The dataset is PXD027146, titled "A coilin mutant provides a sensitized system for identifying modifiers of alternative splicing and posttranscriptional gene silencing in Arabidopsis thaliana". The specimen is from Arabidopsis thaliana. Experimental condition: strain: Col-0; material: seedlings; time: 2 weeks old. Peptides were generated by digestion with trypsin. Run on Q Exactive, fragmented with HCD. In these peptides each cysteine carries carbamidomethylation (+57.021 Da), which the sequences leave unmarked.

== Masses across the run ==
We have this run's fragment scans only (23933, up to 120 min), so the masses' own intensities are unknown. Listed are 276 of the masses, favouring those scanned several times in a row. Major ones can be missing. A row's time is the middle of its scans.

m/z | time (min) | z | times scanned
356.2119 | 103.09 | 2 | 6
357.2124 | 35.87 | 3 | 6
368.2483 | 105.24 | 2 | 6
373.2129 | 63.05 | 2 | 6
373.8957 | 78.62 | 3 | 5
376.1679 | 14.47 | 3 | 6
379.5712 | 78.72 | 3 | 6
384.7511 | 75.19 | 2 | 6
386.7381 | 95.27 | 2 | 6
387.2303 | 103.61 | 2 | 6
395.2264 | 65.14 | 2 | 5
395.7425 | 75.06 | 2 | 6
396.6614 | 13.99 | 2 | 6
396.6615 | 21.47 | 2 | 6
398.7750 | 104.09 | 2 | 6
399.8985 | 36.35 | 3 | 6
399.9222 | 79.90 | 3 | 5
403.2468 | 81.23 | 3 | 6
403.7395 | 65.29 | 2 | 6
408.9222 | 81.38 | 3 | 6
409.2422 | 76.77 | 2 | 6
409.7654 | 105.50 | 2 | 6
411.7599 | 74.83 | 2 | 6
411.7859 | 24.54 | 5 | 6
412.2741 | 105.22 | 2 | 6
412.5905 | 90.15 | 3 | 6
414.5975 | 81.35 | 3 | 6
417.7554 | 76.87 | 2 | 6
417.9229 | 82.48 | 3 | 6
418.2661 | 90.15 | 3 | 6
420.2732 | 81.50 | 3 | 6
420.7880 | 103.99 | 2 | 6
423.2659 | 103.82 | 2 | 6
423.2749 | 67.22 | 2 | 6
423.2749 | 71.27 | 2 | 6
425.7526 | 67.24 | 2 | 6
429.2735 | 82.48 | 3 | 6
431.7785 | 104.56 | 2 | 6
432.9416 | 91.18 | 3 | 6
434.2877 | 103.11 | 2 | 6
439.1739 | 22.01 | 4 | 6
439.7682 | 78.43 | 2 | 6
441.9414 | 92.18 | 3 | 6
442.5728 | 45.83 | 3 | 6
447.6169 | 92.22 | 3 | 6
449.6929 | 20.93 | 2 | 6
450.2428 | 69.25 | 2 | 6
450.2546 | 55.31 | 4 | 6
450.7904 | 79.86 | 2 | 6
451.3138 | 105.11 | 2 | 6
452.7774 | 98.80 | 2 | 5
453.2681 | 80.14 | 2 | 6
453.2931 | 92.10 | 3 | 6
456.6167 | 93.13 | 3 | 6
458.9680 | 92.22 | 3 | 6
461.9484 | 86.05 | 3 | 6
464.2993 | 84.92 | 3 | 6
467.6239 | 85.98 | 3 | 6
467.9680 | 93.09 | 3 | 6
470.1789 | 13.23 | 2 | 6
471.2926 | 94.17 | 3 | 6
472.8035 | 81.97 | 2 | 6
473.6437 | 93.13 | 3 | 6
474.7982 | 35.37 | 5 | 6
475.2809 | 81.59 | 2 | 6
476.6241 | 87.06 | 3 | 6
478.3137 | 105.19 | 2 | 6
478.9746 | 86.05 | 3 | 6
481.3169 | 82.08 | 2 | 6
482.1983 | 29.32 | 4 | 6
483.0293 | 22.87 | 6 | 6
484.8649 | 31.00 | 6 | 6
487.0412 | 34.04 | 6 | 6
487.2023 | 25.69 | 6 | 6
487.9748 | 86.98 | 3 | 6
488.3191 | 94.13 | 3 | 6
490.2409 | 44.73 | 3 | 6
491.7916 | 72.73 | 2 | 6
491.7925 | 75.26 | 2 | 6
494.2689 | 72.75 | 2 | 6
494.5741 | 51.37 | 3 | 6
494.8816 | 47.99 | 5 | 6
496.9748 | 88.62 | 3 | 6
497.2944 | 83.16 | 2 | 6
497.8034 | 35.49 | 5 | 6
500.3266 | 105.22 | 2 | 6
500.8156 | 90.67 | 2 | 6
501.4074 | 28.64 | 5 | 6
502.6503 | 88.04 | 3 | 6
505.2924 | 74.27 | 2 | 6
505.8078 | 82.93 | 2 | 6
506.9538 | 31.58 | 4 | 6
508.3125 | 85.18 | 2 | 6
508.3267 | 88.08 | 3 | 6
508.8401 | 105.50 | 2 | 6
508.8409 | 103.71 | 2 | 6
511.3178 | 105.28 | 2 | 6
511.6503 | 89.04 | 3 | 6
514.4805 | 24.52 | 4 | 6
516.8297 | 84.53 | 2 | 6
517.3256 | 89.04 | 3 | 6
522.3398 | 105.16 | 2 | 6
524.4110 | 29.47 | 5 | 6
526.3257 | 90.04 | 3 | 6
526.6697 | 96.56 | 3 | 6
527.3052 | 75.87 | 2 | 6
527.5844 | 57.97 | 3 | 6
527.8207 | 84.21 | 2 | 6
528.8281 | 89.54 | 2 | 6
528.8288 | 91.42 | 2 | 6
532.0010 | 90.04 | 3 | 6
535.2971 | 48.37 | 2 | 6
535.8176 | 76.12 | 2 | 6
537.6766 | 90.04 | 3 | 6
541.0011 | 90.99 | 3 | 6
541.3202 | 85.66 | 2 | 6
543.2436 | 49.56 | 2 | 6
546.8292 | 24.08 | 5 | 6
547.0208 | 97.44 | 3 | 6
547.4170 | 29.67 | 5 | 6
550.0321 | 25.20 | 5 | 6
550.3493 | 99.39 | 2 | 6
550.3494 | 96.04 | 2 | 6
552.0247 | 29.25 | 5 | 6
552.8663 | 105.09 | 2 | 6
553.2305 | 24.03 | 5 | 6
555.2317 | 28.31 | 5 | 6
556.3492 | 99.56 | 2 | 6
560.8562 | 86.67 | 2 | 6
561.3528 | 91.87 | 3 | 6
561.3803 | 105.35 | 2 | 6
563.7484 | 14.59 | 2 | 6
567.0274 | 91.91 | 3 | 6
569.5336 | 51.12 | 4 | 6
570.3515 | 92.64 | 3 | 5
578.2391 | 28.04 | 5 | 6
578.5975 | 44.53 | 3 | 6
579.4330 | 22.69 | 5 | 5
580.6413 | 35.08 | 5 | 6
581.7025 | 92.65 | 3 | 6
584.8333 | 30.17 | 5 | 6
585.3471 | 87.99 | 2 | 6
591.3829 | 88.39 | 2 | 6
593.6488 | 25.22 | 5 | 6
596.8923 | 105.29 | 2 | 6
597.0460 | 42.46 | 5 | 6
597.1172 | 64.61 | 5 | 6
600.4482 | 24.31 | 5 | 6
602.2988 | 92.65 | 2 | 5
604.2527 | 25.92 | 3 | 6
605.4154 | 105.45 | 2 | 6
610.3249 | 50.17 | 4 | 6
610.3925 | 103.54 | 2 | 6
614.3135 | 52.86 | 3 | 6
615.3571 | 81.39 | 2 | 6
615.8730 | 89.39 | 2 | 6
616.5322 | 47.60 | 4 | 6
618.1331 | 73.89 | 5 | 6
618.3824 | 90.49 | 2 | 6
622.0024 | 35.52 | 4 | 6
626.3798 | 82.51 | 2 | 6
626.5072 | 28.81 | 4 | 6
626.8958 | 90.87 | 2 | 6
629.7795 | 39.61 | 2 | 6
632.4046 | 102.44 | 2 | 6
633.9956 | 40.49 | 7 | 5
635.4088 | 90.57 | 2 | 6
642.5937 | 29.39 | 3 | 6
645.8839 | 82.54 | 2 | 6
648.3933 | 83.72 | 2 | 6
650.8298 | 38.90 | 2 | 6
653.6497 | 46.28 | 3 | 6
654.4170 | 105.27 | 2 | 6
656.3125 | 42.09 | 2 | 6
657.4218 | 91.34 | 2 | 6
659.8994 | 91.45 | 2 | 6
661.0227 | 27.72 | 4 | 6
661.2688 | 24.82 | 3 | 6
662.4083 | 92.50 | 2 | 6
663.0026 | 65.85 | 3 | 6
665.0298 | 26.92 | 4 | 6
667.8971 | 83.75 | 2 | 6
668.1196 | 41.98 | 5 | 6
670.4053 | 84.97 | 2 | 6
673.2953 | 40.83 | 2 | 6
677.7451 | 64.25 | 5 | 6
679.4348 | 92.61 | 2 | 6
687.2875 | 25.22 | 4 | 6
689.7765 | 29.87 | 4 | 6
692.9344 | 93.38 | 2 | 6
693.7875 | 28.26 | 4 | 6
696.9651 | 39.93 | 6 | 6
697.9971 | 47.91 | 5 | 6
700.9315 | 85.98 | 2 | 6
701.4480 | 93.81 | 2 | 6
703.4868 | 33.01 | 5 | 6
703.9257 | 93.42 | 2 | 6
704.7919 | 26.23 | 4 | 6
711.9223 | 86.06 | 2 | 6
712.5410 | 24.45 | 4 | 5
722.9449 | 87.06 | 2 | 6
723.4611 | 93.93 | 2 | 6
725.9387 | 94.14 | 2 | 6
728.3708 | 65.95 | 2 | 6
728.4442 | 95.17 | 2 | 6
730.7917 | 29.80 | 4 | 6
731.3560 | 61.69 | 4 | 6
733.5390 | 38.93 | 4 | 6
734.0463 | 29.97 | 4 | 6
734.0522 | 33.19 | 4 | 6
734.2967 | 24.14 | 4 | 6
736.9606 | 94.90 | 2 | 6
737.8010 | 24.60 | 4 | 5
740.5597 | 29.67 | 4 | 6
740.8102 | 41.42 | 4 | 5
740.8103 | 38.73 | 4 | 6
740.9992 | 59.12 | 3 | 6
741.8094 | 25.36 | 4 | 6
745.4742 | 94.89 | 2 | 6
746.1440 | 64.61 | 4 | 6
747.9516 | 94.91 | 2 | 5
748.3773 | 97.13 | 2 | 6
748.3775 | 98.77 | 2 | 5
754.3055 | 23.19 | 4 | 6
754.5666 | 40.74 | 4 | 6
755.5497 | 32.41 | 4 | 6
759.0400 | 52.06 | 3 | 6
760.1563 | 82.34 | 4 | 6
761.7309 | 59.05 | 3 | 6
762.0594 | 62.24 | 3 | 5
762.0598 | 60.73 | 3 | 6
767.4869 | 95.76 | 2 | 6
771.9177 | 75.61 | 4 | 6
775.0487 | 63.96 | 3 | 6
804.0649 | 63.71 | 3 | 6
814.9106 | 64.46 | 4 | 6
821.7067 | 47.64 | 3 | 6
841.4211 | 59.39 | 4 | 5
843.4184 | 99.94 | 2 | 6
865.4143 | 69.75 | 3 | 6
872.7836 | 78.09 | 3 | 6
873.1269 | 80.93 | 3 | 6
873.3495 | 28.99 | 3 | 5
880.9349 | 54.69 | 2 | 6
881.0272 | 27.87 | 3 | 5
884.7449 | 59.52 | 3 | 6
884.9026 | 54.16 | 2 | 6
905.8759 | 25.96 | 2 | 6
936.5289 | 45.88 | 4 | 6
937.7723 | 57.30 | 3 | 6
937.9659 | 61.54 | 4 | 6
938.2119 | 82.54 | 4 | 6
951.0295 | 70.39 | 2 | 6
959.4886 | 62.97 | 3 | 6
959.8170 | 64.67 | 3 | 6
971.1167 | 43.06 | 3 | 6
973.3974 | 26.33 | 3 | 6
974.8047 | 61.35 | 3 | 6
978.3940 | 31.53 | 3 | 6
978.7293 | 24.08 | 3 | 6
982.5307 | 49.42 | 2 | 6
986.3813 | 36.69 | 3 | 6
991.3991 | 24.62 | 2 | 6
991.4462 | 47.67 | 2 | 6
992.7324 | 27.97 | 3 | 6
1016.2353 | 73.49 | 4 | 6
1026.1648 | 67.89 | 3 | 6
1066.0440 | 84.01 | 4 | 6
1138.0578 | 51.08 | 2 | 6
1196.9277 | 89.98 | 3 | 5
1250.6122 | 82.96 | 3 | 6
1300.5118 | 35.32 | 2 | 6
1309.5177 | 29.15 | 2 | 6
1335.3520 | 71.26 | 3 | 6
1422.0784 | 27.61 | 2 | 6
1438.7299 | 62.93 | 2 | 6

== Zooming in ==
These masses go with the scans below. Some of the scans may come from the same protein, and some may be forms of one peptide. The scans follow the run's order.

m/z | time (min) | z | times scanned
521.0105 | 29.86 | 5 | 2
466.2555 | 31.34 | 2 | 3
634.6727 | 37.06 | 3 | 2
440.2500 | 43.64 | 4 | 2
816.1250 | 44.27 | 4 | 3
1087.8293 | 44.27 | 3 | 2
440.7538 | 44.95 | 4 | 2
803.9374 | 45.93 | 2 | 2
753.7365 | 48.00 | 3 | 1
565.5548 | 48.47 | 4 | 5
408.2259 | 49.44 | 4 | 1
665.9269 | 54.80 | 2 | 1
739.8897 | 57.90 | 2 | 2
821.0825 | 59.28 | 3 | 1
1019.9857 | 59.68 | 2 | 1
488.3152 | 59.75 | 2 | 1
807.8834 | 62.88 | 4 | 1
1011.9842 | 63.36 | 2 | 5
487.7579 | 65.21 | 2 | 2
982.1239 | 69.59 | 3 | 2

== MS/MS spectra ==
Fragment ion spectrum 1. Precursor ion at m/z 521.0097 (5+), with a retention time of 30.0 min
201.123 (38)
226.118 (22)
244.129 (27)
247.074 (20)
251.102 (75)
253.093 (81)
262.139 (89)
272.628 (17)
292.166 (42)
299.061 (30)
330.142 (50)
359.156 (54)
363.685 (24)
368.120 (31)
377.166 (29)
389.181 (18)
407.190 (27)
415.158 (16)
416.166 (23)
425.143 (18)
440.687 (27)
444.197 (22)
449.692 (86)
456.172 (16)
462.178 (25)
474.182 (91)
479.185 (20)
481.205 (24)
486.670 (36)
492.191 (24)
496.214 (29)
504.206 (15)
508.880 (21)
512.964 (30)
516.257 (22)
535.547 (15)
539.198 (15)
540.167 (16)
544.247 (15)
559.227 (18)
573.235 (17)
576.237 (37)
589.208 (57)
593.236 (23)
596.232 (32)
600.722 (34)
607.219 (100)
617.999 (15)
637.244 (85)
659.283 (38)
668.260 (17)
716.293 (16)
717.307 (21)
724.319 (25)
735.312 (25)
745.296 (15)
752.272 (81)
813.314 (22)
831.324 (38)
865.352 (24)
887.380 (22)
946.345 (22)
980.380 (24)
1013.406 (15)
Peptide: none found

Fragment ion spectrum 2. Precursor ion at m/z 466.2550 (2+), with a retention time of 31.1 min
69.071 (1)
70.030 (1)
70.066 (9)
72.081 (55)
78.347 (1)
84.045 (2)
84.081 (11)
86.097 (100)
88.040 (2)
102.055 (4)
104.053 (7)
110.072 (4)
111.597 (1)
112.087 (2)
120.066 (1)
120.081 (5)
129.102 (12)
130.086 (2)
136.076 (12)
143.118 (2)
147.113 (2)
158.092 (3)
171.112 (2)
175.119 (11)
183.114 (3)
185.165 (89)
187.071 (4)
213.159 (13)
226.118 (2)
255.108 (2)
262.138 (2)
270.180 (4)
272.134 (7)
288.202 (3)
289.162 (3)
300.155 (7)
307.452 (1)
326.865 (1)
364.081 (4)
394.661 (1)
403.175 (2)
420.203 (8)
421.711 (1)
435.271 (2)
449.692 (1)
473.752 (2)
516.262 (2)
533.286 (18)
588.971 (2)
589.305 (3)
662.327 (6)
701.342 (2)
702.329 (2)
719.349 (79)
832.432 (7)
Peptide: VIGELMNR
Confidence: 99%
Fragment annotation:
86.097  immonium L/I
185.165  a2
719.349  y6
72.081  immonium V
533.286  y4
213.159  b2
175.119  y1
420.203  y3
300.155  internal IGE
832.432  y7
272.134  y2-17
104.053  immonium M
662.327  y5
270.180  b3
187.071  internal GE
102.055  immonium E
289.162  y2
158.092  y1-17
84.045  immonium E-18
702.329  y6-17
171.112  internal IG
143.118  internal IG-28
403.175  y3-17
112.087  immonium R-17
701.342  y6-18
516.262  y4-17

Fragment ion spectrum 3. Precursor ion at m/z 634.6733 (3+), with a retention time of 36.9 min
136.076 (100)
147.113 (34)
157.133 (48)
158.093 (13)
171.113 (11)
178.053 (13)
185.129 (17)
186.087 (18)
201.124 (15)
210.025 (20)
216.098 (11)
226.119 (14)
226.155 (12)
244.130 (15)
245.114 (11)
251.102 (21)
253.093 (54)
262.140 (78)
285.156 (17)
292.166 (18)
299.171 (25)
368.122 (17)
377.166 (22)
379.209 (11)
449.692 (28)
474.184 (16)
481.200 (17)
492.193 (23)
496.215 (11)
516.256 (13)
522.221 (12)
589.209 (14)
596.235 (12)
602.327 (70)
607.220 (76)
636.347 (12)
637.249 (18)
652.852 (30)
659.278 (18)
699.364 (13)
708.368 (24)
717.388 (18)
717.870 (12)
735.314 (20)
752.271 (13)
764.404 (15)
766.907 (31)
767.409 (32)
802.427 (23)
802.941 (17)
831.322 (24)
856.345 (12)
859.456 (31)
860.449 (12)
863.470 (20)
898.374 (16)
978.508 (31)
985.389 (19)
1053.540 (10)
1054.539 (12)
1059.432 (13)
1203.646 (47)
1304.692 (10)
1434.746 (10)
Peptide: ALNAVETPKDVQEKFGR
Confidence: 99%
Fragment annotation:
602.327  y10(2+)
157.133  a2
1203.646  y10
767.409  y13(2+) iso1
766.907  y13(2+)
978.508  y8
652.852  y11(2+)
299.171  b3
708.368  y12-18(2+)
802.427  y14(2+)
863.470  y7
285.156  internal NAV
185.129  b2
764.404  y6
158.093  y1-17
699.364  b7
636.347  y5
379.209  y3
1304.692  y11

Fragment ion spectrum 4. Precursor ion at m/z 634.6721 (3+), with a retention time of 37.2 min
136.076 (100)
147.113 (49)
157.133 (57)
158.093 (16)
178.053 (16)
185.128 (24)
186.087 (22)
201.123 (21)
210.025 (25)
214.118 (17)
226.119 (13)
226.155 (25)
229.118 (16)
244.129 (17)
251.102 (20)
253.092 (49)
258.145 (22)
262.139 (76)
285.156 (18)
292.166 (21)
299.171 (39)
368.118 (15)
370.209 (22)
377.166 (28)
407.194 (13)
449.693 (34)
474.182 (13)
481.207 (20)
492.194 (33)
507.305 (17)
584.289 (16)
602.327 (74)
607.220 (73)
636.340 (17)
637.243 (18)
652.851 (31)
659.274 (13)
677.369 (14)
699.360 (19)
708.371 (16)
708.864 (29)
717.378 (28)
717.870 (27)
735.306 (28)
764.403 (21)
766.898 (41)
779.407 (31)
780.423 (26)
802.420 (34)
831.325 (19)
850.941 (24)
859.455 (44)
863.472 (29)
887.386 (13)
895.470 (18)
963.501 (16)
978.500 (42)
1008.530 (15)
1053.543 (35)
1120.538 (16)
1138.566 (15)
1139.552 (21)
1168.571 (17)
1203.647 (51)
The same precursor as scan 3 and at about the same time. The peaks in common include that scan's y6, y7, y8, y10, y10(2+), y11(2+), y13(2+) and y14(2+).
Peptide: ALNAVETPKDVQEKFGR
Confidence: 99%
Fragment annotation:
602.327  y10(2+)
157.133  a2
1203.647  y10
859.455  y15(2+)
978.500  y8
766.898  y13(2+)
299.171  b3
802.420  y14(2+)
652.851  y11(2+)
708.864  y12-17(2+)
863.472  y7
717.378  y12(2+)
850.941  y15-17(2+)
185.128  b2
370.209  b4
764.403  y6
699.360  b7
285.156  internal NAV
507.305  y4
636.340  y5
158.093  y1-17
708.371  y12-18(2+)

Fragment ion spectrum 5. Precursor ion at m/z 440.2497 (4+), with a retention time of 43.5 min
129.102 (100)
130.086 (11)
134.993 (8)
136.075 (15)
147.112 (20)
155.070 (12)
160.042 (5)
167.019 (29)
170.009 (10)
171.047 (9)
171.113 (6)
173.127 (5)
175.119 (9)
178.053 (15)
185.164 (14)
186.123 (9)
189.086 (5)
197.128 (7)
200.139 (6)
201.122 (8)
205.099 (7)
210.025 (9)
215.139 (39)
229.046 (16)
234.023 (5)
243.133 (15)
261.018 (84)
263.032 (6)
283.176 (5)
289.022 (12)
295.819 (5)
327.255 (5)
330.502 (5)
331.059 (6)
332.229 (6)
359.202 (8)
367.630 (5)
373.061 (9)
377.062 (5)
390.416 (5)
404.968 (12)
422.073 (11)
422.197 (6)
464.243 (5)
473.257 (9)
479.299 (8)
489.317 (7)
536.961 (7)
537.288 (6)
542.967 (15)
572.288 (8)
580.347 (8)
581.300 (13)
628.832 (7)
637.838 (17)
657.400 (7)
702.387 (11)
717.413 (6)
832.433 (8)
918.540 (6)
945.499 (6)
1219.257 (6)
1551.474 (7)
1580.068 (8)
Peptide: LEIKLSELDHTFGKK
Confidence: 99%
Fragment annotation:
129.102  y1-18
215.139  a2
147.112  y1
637.838  y11(2+)
243.133  b2
581.300  y10(2+)
130.086  y1-17
473.257  y8(2+)
580.347  y5
479.299  y4
832.433  y7
572.288  y10-18(2+)
359.202  y6(2+)
628.832  y11-18(2+)
945.499  y8
717.413  y6
332.229  y3

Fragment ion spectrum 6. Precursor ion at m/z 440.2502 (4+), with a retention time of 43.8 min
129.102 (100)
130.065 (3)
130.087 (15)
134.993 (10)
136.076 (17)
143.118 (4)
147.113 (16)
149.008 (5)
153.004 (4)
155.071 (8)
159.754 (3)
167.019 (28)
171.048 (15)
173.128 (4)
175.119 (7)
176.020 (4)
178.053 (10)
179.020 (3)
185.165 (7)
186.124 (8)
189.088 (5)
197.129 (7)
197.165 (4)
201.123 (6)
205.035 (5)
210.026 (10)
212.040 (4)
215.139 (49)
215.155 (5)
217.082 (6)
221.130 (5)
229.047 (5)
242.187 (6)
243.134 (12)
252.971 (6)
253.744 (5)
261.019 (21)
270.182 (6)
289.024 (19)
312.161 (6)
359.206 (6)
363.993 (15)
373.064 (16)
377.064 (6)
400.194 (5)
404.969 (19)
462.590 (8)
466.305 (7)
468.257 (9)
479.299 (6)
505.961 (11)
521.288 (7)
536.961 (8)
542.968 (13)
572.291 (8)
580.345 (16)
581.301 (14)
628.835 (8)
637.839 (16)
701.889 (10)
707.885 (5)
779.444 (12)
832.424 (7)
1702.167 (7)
The same precursor as scan 5 and at about the same time. Recurring here: scan 5's b2, y1, y4, y5, y6(2+), y7, y10(2+) and y11(2+).
Peptide: LEIKLSELDHTFGKK
Confidence: 99%
Fragment annotation:
129.102  y1-18
215.139  a2
147.113  y1
580.345  y5
637.839  y11(2+)
130.087  y1-17
581.301  y10(2+)
243.134  b2
505.961  y13(3+)
701.889  y12(2+)
468.257  y12(3+)
628.835  y11-18(2+)
572.291  y10-18(2+)
466.305  b4-18
832.424  y7
521.288  b9(2+)
479.299  y4
359.206  y6(2+)

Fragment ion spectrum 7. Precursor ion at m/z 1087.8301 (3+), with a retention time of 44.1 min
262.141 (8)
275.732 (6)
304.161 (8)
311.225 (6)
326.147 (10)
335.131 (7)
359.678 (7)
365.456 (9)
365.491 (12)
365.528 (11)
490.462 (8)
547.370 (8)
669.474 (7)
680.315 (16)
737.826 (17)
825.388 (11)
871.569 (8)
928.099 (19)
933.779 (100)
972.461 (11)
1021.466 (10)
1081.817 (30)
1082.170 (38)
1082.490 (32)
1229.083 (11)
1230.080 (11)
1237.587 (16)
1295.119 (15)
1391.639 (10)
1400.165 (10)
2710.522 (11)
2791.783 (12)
Peptide: EAFDPNNPANYGVIERDNVQGGGEEREER
Confidence: 60%
Fragment annotation:
1081.817  parent-18(3+)
737.826  y13(2+)
1237.587  y22(2+)
680.315  y12(2+)
1229.083  y22-17(2+)
1391.639  y25-17(2+)
326.147  internal PNN
1400.165  y25(2+)
304.161  y2
359.678  y5(2+)

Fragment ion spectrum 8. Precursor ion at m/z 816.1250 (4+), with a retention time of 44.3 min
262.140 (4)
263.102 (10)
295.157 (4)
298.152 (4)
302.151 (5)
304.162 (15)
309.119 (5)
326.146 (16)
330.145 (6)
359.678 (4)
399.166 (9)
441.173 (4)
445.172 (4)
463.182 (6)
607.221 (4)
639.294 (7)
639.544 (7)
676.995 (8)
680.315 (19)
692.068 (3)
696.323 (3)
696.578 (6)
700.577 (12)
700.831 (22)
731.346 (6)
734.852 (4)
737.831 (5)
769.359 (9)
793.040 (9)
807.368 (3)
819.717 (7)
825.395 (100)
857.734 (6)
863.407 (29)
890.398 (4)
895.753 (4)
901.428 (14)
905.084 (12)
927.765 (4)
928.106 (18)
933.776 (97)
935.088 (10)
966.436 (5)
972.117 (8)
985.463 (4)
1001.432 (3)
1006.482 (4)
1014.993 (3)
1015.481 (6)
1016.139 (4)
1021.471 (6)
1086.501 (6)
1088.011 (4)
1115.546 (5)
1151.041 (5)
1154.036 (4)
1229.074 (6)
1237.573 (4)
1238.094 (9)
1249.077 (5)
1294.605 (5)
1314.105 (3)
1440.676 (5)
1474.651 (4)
Peptide: EAFDPNNPANYGVIERDNVQGGGEEREER
Confidence: 99%
Fragment annotation:
825.395  y22(3+)
933.776  y25(3+)
863.407  y23(3+)
680.315  y12(2+)
326.146  internal PNN
304.162  y2
901.428  y24(3+)
263.102  internal FD
769.359  y20(3+)
793.040  y21(3+)
676.995  y18(3+)
972.117  y26(3+)
731.346  y19(3+)
1229.074  y22-17(2+)
330.145  b3-18
463.182  b4
737.831  y13(2+)
1151.041  b21(2+)
1294.605  y23(2+)
1474.651  y13
445.172  b4-18
441.173  internal DPNN
295.157  y4(2+)
1088.011  y19-17(2+)
1006.482  y18-17(2+)
359.678  y5(2+)
1237.573  y22(2+)
807.368  y14-17(2+)
1001.432  y9-17
1014.993  y18(2+)

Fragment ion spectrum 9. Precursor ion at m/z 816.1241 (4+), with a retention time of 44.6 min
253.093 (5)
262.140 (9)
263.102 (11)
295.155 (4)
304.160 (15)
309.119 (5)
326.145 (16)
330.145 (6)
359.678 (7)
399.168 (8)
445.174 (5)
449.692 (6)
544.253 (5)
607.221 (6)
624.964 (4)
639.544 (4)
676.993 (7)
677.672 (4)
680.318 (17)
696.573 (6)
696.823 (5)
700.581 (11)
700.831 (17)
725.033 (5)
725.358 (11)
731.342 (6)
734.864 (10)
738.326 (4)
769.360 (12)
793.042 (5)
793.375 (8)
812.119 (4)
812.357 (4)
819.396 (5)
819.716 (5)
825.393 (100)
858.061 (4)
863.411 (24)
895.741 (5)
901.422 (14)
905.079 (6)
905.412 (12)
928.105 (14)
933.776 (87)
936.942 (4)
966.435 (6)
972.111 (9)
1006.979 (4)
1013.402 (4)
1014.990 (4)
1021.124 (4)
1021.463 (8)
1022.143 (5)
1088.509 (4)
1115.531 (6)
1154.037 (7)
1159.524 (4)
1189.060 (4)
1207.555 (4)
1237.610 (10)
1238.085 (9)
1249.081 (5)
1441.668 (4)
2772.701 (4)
The same precursor as scan 8 and at about the same time. Shared peaks include scan 8's y19(3+), y20(3+), y21(3+), y22(3+), y23(3+), y24(3+), y25(3+) and y26(3+).
Peptide: EAFDPNNPANYGVIERDNVQGGGEEREER
Confidence: 99%
Fragment annotation:
825.393  y22(3+)
933.776  y25(3+)
863.411  y23(3+)
680.318  y12(2+)
326.145  internal PNN
304.160  y2
901.422  y24(3+)
769.360  y20(3+)
263.102  internal FD
1237.610  y22(2+)
972.111  y26(3+)
1021.463  y27(3+) iso1
793.375  y21(3+) iso1
676.993  y18(3+)
359.678  y5(2+)
330.145  b3-18
731.342  y19(3+)
445.174  b4-18
544.253  y14(3+)
793.042  y21(3+)
936.942  y16(2+)
1021.124  y27(3+)
1189.060  y21(2+)
295.155  y4(2+)
1014.990  y18(2+)
624.964  y16(3+)

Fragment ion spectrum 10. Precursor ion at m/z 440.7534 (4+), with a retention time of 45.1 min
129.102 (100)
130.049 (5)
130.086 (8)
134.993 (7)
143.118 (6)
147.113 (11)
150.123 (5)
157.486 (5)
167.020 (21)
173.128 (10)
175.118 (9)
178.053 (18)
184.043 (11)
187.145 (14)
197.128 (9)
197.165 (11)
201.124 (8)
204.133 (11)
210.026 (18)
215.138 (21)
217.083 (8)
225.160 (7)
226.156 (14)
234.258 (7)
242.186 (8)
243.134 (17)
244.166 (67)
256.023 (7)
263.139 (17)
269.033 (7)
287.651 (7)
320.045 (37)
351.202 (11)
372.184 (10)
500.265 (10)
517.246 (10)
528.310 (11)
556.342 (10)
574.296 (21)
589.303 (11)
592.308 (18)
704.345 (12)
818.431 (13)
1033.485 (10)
Peptide: KLEIKLSELDHTFGK isolated at M+2
Confidence: 99%
Fragment annotation:
129.102  y1-18
704.345  y6
204.133  y2
351.202  y3
147.113  y1
589.303  y5
1033.485  y9
517.246  y9(2+)
242.186  b2
130.086  y1-17
225.160  b2-17

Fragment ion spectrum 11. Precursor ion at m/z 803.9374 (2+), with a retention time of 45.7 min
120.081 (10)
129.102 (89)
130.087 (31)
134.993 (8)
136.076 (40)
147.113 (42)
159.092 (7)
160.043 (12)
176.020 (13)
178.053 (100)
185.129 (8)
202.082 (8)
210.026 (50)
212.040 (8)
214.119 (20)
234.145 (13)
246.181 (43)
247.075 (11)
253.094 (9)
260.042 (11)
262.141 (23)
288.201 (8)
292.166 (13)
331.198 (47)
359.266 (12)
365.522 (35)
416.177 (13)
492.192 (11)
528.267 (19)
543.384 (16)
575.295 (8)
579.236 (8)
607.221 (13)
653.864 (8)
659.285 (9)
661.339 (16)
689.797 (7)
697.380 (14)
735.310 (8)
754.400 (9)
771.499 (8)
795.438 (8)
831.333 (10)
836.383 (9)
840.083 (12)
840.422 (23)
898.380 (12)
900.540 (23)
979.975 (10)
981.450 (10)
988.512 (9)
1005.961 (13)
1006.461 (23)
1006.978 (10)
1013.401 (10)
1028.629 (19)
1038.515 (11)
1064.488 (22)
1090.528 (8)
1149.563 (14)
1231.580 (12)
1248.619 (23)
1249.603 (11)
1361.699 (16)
Peptide: VNSDYKELDIAIVK
Confidence: 99%
Fragment annotation:
129.102  y1-18
246.181  y2
147.113  y1
136.076  immonium Y
130.087  y1-17
1248.619  b11
900.540  y8
1064.488  b9
214.119  b2
1028.629  y9
1361.699  b12
543.384  y5
697.380  y12(2+)
416.177  b4
359.266  y3
1231.580  b11-17
754.400  y13(2+)
836.383  b7
771.499  y7
579.236  b5
653.864  y11(2+)
795.438  parent-17(2+)

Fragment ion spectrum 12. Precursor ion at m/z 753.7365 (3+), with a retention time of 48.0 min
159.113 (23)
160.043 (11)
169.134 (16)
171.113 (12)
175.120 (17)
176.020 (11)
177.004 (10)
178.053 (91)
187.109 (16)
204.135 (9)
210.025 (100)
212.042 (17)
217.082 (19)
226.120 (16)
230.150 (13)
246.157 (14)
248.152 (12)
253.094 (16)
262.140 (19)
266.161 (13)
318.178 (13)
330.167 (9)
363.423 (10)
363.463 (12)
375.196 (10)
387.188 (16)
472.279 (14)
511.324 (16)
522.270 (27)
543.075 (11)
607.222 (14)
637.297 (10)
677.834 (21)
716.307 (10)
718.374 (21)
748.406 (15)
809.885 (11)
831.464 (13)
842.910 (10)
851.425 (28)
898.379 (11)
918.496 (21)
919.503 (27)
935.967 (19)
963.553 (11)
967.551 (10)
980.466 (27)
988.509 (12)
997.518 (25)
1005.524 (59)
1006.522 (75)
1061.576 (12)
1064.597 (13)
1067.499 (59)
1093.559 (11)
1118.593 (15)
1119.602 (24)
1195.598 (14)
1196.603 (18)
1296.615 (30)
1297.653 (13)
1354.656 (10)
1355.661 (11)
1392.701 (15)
Peptide: HKELLQTLTKSETLDEAFR
Confidence: 99%
Fragment annotation:
1067.499  y9
851.425  y7
522.270  y4
980.466  y8
997.518  y17(2+)
1196.603  y10 iso1
175.120  y1
1392.701  y12-17
1195.598  y10
1064.597  b9
266.161  b2
988.509  y17-18(2+)
1061.576  y18(2+)
248.152  b2-18
963.553  b8
637.297  y5
330.167  internal TLD

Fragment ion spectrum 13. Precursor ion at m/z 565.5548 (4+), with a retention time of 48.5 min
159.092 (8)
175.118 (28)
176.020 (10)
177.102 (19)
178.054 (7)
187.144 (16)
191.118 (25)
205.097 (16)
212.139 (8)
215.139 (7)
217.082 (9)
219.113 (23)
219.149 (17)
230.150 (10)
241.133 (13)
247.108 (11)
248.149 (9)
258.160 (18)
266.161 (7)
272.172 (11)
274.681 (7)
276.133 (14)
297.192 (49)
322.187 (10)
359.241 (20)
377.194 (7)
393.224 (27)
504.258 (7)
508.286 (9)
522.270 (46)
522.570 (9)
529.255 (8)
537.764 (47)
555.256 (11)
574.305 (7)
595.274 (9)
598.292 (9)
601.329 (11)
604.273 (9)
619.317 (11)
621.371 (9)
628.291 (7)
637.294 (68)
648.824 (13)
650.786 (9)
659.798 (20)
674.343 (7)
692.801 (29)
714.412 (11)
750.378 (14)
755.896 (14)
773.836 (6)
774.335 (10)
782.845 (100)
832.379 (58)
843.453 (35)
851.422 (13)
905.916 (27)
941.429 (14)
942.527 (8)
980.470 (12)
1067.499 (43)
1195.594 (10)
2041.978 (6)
The same neutral mass as scan 12, at another charge and at about the same time. The peaks in common include that scan's b2, y1, y4, y5, y7, y8, y9 and y10.
Peptide: HKELLQTLTKSETLDEAFR
Confidence: 99%
Fragment annotation:
637.294  y5
522.270  y4
1067.499  y9
175.118  y1
393.224  y3
750.378  y6
755.896  y13(2+)
648.824  y11(2+)
851.422  y7
980.470  y8
322.187  y2
1195.594  y10
621.371  b5
508.286  b4
248.149  b2-18
504.258  y13(3+)
266.161  b2
377.194  b3-18

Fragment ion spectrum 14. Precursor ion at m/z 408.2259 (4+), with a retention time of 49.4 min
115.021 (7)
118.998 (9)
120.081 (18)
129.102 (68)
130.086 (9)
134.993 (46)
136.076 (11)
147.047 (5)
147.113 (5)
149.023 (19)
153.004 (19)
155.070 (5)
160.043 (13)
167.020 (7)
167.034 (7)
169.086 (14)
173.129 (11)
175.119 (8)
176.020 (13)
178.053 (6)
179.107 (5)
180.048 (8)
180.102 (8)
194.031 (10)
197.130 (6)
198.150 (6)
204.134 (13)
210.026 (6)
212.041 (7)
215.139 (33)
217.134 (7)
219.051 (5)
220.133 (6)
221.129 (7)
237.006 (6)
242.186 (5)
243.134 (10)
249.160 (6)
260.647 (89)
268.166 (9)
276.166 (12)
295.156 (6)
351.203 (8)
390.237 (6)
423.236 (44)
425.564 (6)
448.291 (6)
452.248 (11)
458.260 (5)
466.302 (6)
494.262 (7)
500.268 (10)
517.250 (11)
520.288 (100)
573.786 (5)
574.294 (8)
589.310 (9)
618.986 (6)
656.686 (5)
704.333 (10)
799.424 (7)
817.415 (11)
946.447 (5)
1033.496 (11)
Against scan 5, the neutral mass is about 128.10 Da lighter. The peaks in common include that scan's b2 and y1. Shifted by that mass, divided by the ion's charge: that scan's y3 to 204.134 (y2 here), y4 to 351.203 (y3 here), y5 to 452.248 (y4 here), y6 to 589.310 (y5 here), y6(2+) to 295.156 (y5(2+) here).
Peptide: LEIKLSELDHTFGK
Confidence: 99%
Fragment annotation:
129.102  y1-18
215.139  a2
120.081  immonium F
204.134  y2
517.250  y9(2+)
1033.496  y9
817.415  y7
452.248  y4
243.134  b2
704.333  y6
589.310  y5
130.086  y1-17
351.203  y3
466.302  b4-18
425.564  y11(3+)
295.156  y5(2+)
458.260  internal KLSE
946.447  y8
147.113  y1
573.786  y10(2+)

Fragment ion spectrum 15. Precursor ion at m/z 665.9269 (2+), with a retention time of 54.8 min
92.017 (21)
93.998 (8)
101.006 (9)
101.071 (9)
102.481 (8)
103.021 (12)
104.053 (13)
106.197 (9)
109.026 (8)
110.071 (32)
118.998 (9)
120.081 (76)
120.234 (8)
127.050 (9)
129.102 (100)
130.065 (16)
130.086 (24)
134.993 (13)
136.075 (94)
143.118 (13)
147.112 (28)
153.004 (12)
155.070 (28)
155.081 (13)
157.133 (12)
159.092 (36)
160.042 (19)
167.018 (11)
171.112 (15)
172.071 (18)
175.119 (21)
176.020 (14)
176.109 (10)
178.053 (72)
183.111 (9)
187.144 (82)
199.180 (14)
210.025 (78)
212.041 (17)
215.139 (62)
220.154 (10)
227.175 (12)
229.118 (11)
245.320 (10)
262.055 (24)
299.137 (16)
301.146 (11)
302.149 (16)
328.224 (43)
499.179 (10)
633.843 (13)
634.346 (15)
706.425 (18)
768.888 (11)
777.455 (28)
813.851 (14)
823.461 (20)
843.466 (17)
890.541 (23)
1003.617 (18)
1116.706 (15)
Peptide: TILLLAGFKNIK
Confidence: 99%
Fragment annotation:
129.102  y1-18
187.144  a2
120.081  immonium F
215.139  b2
328.224  b3
147.112  y1
777.455  y7
130.086  y1-17
890.541  y8
1003.617  y9
706.425  y6
1116.706  y10

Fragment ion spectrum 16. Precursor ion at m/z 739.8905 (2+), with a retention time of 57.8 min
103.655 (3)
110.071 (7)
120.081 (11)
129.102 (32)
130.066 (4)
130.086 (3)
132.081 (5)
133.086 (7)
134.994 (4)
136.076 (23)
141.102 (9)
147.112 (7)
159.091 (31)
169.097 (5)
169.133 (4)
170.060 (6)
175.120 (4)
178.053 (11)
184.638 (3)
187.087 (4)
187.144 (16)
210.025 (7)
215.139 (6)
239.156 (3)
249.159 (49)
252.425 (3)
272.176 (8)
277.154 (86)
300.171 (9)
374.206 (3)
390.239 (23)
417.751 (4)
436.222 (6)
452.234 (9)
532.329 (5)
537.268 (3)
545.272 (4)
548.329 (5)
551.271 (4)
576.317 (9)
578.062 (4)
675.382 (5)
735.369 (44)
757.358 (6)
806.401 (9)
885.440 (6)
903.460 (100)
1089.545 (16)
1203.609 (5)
Peptide: LYLWPAPTTTGMK
Confidence: 99%
Fragment annotation:
903.460  y9
277.154  b2
249.159  a2
735.369  y7
129.102  y1-18
159.091  immonium W
390.239  b3
136.076  immonium Y
1089.545  y10
452.234  y9(2+)
806.401  y8
300.171  internal LW
576.317  b4
141.102  internal PA-28
272.176  internal LW-28
147.112  y1
436.222  y4
885.440  y9-18
169.097  internal PA
545.272  y10(2+)
537.268  y5
130.086  y1-17

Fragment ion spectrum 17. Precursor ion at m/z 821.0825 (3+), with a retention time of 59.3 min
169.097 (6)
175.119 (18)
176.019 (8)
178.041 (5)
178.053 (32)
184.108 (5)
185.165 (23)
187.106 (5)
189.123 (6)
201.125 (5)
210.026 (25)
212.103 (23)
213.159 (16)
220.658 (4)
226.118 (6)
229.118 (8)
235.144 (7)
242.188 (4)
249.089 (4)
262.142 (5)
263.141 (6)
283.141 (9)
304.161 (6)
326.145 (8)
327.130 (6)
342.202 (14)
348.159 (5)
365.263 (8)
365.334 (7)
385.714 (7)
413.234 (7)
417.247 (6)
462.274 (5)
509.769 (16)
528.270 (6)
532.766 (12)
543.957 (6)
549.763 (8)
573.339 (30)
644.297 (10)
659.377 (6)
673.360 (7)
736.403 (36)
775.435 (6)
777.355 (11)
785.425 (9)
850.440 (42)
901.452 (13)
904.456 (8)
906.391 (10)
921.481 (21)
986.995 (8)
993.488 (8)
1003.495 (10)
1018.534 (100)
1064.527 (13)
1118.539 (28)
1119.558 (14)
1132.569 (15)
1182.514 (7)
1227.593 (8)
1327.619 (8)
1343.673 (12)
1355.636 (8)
Peptide: LVEWKEAFDPNNPANYGVIER
Confidence: 90%
Fragment annotation:
1018.534  y9
850.440  y7
736.403  y6
573.339  y5
1118.539  b9
185.165  a2
212.103  internal PN
921.481  y8
175.119  y1
509.769  y9(2+)
213.159  b2
1132.569  y10
342.202  b3
1343.673  y12
785.425  b6
283.141  internal NPA
229.118  internal VE
326.145  internal PNN
904.456  y8-17
417.247  y3
327.130  internal DPN
169.097  internal PA
304.161  y2
184.108  internal PN-28
201.125  internal VE-28

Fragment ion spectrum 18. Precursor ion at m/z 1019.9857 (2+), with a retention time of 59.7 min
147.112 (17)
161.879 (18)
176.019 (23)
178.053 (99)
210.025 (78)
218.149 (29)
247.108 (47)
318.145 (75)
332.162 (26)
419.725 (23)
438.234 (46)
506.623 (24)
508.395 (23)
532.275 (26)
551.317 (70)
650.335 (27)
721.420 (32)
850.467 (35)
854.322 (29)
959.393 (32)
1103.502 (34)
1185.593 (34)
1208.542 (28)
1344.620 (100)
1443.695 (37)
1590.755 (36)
Peptide: YTALM[+15.9949]VCGNYEGIIGYAK
Confidence: 99%
Fragment annotation:
1344.620  y12
318.145  b3-18
551.317  y5
247.108  b2-18
438.234  y4
1443.695  y13
850.467  y8
721.420  y7
218.149  y2
532.275  b5-64
332.162  internal ALM[+15.9949]
147.112  y1

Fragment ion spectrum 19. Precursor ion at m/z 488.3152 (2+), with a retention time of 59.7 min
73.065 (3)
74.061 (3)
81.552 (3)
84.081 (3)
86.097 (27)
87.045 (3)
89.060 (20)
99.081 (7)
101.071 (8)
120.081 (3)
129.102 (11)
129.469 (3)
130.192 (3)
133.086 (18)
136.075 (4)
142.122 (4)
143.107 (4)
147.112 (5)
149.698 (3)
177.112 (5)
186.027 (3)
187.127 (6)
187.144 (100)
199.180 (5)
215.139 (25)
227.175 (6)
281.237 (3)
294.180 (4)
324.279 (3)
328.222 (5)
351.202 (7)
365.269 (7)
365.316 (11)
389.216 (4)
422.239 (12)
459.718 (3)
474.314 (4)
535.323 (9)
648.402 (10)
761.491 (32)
Relative to scan 15, this peptide measures about 355.22 Da lighter. Shared peaks include scan 15's b2, b3 and y1. Moved by the same mass: that scan's y6 to 351.202 (y3 here), y7 to 422.239 (y4 here), y8 to 535.323 (y5 here), y9 to 648.402 (y6 here), y10 to 761.491 (y7 here).
Peptide: TILLLAGFK
Confidence: 99%
Fragment annotation:
187.144  a2
761.491  y7
86.097  immonium L/I
215.139  b2
422.239  y4
129.102  y1-18
648.402  y6
535.323  y5
351.202  y3
227.175  internal IL
199.180  internal IL-28
147.112  y1
328.222  b3
389.216  internal LAGF
294.180  y2
74.061  a1
120.081  immonium F
84.081  immonium K-17

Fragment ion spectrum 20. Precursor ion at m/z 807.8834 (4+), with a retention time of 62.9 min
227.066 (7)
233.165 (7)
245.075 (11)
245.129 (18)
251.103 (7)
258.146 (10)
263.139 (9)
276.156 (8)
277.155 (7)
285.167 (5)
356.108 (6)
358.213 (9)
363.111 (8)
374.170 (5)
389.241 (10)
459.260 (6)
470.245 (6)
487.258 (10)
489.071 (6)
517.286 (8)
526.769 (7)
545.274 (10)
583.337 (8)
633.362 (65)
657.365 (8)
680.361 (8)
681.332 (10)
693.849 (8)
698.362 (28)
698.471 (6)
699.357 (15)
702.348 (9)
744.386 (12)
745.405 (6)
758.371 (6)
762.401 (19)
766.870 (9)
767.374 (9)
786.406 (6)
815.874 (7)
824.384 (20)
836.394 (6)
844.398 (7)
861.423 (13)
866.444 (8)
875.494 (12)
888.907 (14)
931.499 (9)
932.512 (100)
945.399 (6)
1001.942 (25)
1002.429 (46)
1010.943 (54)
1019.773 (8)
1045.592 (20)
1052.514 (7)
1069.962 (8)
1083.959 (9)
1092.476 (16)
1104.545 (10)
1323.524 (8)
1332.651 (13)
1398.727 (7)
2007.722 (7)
Peptide: QRQGLDYKDIDAEDEEDYLGIEPFIEK
Confidence: 99%
Fragment annotation:
932.512  y8
633.362  y5
1010.943  b17(2+)
1002.429  b17-17(2+)
698.362  b6
1001.942  b17-18(2+)
1045.592  y9
824.384  b14(2+)
762.401  y6
245.129  internal PF
1092.476  b18(2+)
888.907  b15(2+)
861.423  b7
1332.651  b11
744.386  y6-18
875.494  y7
245.075  internal ED
258.146  y2-18
389.241  y3
681.332  b6-17
487.258  internal IEPF
1104.545  b9
702.348  b12(2+)
767.374  b13(2+) iso1
1083.959  b18-17(2+)
766.870  b13(2+)
358.213  internal PFI
583.337  b5
276.156  y2
277.155  internal YL
844.398  y21(3+)
815.874  b14-17(2+)
227.066  internal ED-18
470.245  b4
285.167  b2
374.170  internal EPF

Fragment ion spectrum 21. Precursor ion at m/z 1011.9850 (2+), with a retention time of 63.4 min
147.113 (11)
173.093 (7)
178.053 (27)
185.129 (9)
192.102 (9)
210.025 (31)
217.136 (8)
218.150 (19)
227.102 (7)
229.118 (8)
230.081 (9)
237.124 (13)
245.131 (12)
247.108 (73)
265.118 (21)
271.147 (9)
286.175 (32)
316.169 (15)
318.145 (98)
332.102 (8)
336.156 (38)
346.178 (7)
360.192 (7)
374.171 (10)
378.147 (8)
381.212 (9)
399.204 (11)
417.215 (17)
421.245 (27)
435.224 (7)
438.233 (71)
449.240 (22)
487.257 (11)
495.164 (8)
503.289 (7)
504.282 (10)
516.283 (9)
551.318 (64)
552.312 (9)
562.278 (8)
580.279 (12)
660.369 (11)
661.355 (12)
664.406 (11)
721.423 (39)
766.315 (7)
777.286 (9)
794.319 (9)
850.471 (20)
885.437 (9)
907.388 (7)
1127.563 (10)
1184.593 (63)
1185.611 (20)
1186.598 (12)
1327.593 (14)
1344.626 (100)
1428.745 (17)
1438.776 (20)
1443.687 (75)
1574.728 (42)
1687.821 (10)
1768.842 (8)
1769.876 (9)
Compared with scan 18, the neutral mass is about 16.00 Da lighter. Recurring here: that scan's y1, y2, y4, y5, y7, y8, y12 and y13.
Peptide: YTALMVCGNYEGIIGYAK
Confidence: 99%
Fragment annotation:
1344.626  y12
318.145  b3-18
1443.687  y13
247.108  b2-18
438.233  y4
551.318  y5
1184.593  y11
1574.728  y14
721.423  y7
336.156  b3
286.175  internal TAL
421.245  a4
449.240  b4
265.118  b2
850.471  y8
218.150  y2
417.215  internal TALM
316.169  internal ALM
1327.593  y12-17
237.124  a2
580.279  b5
245.131  internal LM
664.406  y6
147.113  y1
1687.821  y15
1127.563  y10
381.212  y3
185.129  internal AL
332.102  internal CGN
495.164  internal CGNY
217.136  internal LM-28
173.093  internal TA

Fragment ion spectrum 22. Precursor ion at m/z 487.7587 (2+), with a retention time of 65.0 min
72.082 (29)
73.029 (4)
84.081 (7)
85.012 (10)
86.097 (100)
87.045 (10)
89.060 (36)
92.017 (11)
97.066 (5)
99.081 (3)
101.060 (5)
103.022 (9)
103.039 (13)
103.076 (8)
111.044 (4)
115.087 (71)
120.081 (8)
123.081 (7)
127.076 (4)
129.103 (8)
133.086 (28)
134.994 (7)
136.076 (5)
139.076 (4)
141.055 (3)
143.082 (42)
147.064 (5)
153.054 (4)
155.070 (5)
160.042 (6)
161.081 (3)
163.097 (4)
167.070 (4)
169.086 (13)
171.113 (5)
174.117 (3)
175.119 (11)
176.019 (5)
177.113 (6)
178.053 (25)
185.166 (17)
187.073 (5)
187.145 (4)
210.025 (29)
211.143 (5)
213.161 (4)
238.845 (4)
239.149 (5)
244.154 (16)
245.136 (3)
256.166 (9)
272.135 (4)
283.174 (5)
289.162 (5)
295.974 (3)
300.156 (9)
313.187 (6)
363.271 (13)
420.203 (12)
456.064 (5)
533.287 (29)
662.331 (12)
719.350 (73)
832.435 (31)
Against scan 2, this peptide measures about 43.01 Da heavier. Recurring here: that scan's y1, y2, y3, y4, y5, y6 and y7. Shifted by that mass: that scan's b2 to 256.166, b3 to 313.187.
Peptide: [+43.0058]-VIGELMNR
Confidence: 90%
Fragment annotation:
86.097  immonium L/I
719.350  y6
115.087  a1
143.082  b1
832.435  y7
72.082  immonium V
533.287  y4
662.331  y5
420.203  y3
175.119  y1
300.156  internal IGE
256.166  b2
313.187  b3
289.162  y2
171.113  internal IG
187.073  internal GE
272.135  y2-17

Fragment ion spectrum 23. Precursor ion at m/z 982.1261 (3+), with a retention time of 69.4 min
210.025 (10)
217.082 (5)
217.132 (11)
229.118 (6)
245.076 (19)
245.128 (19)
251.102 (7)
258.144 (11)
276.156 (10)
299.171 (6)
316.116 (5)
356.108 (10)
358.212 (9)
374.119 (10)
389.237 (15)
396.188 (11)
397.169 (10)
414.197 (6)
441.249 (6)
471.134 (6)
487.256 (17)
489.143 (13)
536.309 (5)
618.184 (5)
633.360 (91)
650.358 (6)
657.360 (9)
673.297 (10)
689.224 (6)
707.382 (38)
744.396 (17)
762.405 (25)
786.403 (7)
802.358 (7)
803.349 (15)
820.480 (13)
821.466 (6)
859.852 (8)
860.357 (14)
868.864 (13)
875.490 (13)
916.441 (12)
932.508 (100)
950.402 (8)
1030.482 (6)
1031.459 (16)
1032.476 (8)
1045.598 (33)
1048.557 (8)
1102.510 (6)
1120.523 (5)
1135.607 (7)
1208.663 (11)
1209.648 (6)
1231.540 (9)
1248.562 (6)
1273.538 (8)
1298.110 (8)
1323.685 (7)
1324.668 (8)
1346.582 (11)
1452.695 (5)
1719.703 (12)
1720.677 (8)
Relative to scan 20, the neutral mass is about 284.15 Da lighter. The peaks in common include scan 20's y2, y3, y5, y6, y7, y8 and y9. Shifted by that mass, divided by the ion's charge: scan 20's b17(2+) to 868.864 (b15(2+) here), b18(2+) to 950.402 (b16(2+) here).
Peptide: QGLDYKDIDAEDEEDYLGIEPFIEK
Confidence: 99%
Fragment annotation:
932.508  y8
633.360  y5
1045.598  y9
762.405  y6
245.076  internal ED
245.128  internal PF
487.256  internal IEPF
744.396  y6-18
1031.459  b9-17
389.237  y3
803.349  b7-17
860.357  b15-17(2+)
868.864  b15(2+)
875.490  y7
916.441  b8-17
1719.703  b15-17
1208.663  y10
396.188  b4-18
1346.582  b12-17
258.144  y2-18
217.132  internal PF-28
397.169  b4-17
673.297  b12-18(2+)
276.156  y2
374.119  internal EDE
356.108  internal EDE-18
1231.540  b11-17
358.212  internal PFI
859.852  b15-18(2+)
950.402  b16(2+)
1323.685  y11
1102.510  b10-17
299.171  b3
414.197  b4
1248.562  b11
1030.482  b9-18
229.118  internal LD
536.309  y4
1120.523  y19(2+)
316.116  internal DAE
217.082  internal ED-28

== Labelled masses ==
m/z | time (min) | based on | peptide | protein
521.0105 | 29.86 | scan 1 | unassigned | -
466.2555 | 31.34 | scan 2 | VIGELMNR | S5 DRBM domain-containing protein (A0A178WD24)
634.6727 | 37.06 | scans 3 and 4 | ALNAVETPKDVQEKFGR | S5 DRBM domain-containing protein (A0A178WD24)
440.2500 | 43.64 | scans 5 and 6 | LEIKLSELDHTFGKK | S5 DRBM domain-containing protein (A0A178WD24)
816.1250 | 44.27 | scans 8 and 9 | EAFDPNNPANYGVIERDNVQGGGEEREER | S5 DRBM domain-containing protein (A0A178WD24)
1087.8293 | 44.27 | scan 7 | EAFDPNNPANYGVIERDNVQGGGEEREER (uncertain) | S5 DRBM domain-containing protein (A0A178WD24), if the peptide is right
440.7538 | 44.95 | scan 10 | KLEIKLSELDHTFGK isolated at M+2 | S5 DRBM domain-containing protein (A0A178WD24)
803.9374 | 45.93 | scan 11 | VNSDYKELDIAIVK | At5g35200
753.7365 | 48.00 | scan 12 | HKELLQTLTKSETLDEAFR | S5 DRBM domain-containing protein (A0A178WD24)
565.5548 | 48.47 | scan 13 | HKELLQTLTKSETLDEAFR | S5 DRBM domain-containing protein (A0A178WD24)
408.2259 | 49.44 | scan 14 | LEIKLSELDHTFGK | S5 DRBM domain-containing protein (A0A178WD24)
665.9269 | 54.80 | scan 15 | TILLLAGFKNIK | S5 DRBM domain-containing protein (A0A178WD24)
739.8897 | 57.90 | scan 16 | LYLWPAPTTTGMK | S5 DRBM domain-containing protein (A0A178WD24)
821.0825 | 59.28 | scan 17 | LVEWKEAFDPNNPANYGVIER | S5 DRBM domain-containing protein (A0A178WD24)
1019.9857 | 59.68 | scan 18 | YTALM[+15.9949]VCGNYEGIIGYAK | S5 DRBM domain-containing protein (A0A178WD24)
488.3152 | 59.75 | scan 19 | TILLLAGFK | S5 DRBM domain-containing protein (A0A178WD24)
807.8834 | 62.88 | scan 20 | QRQGLDYKDIDAEDEEDYLGIEPFIEK | S5 DRBM domain-containing protein (A0A178WD24)
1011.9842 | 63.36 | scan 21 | YTALMVCGNYEGIIGYAK | S5 DRBM domain-containing protein (A0A178WD24)
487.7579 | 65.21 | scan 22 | [+43.0058]-VIGELMNR | S5 DRBM domain-containing protein (A0A178WD24)
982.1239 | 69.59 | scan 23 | QGLDYKDIDAEDEEDYLGIEPFIEK | S5 DRBM domain-containing protein (A0A178WD24)

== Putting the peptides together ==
- Scans 2, 3, 4, 5, 6, 8, 9, 10, 12, 13, 14, 15, 16, 17, 18, 19, 20, 21, 22 and 23: 14 peptides of S5 DRBM domain-containing protein (At1g64880, A0A178WD24). These scans cover residues 99-125, 172-190, 211-218, 240-273, 312-327, 380-397, 442-454, 461-472 and 491-507 of its 515 residues. Scan 7 may belong here too.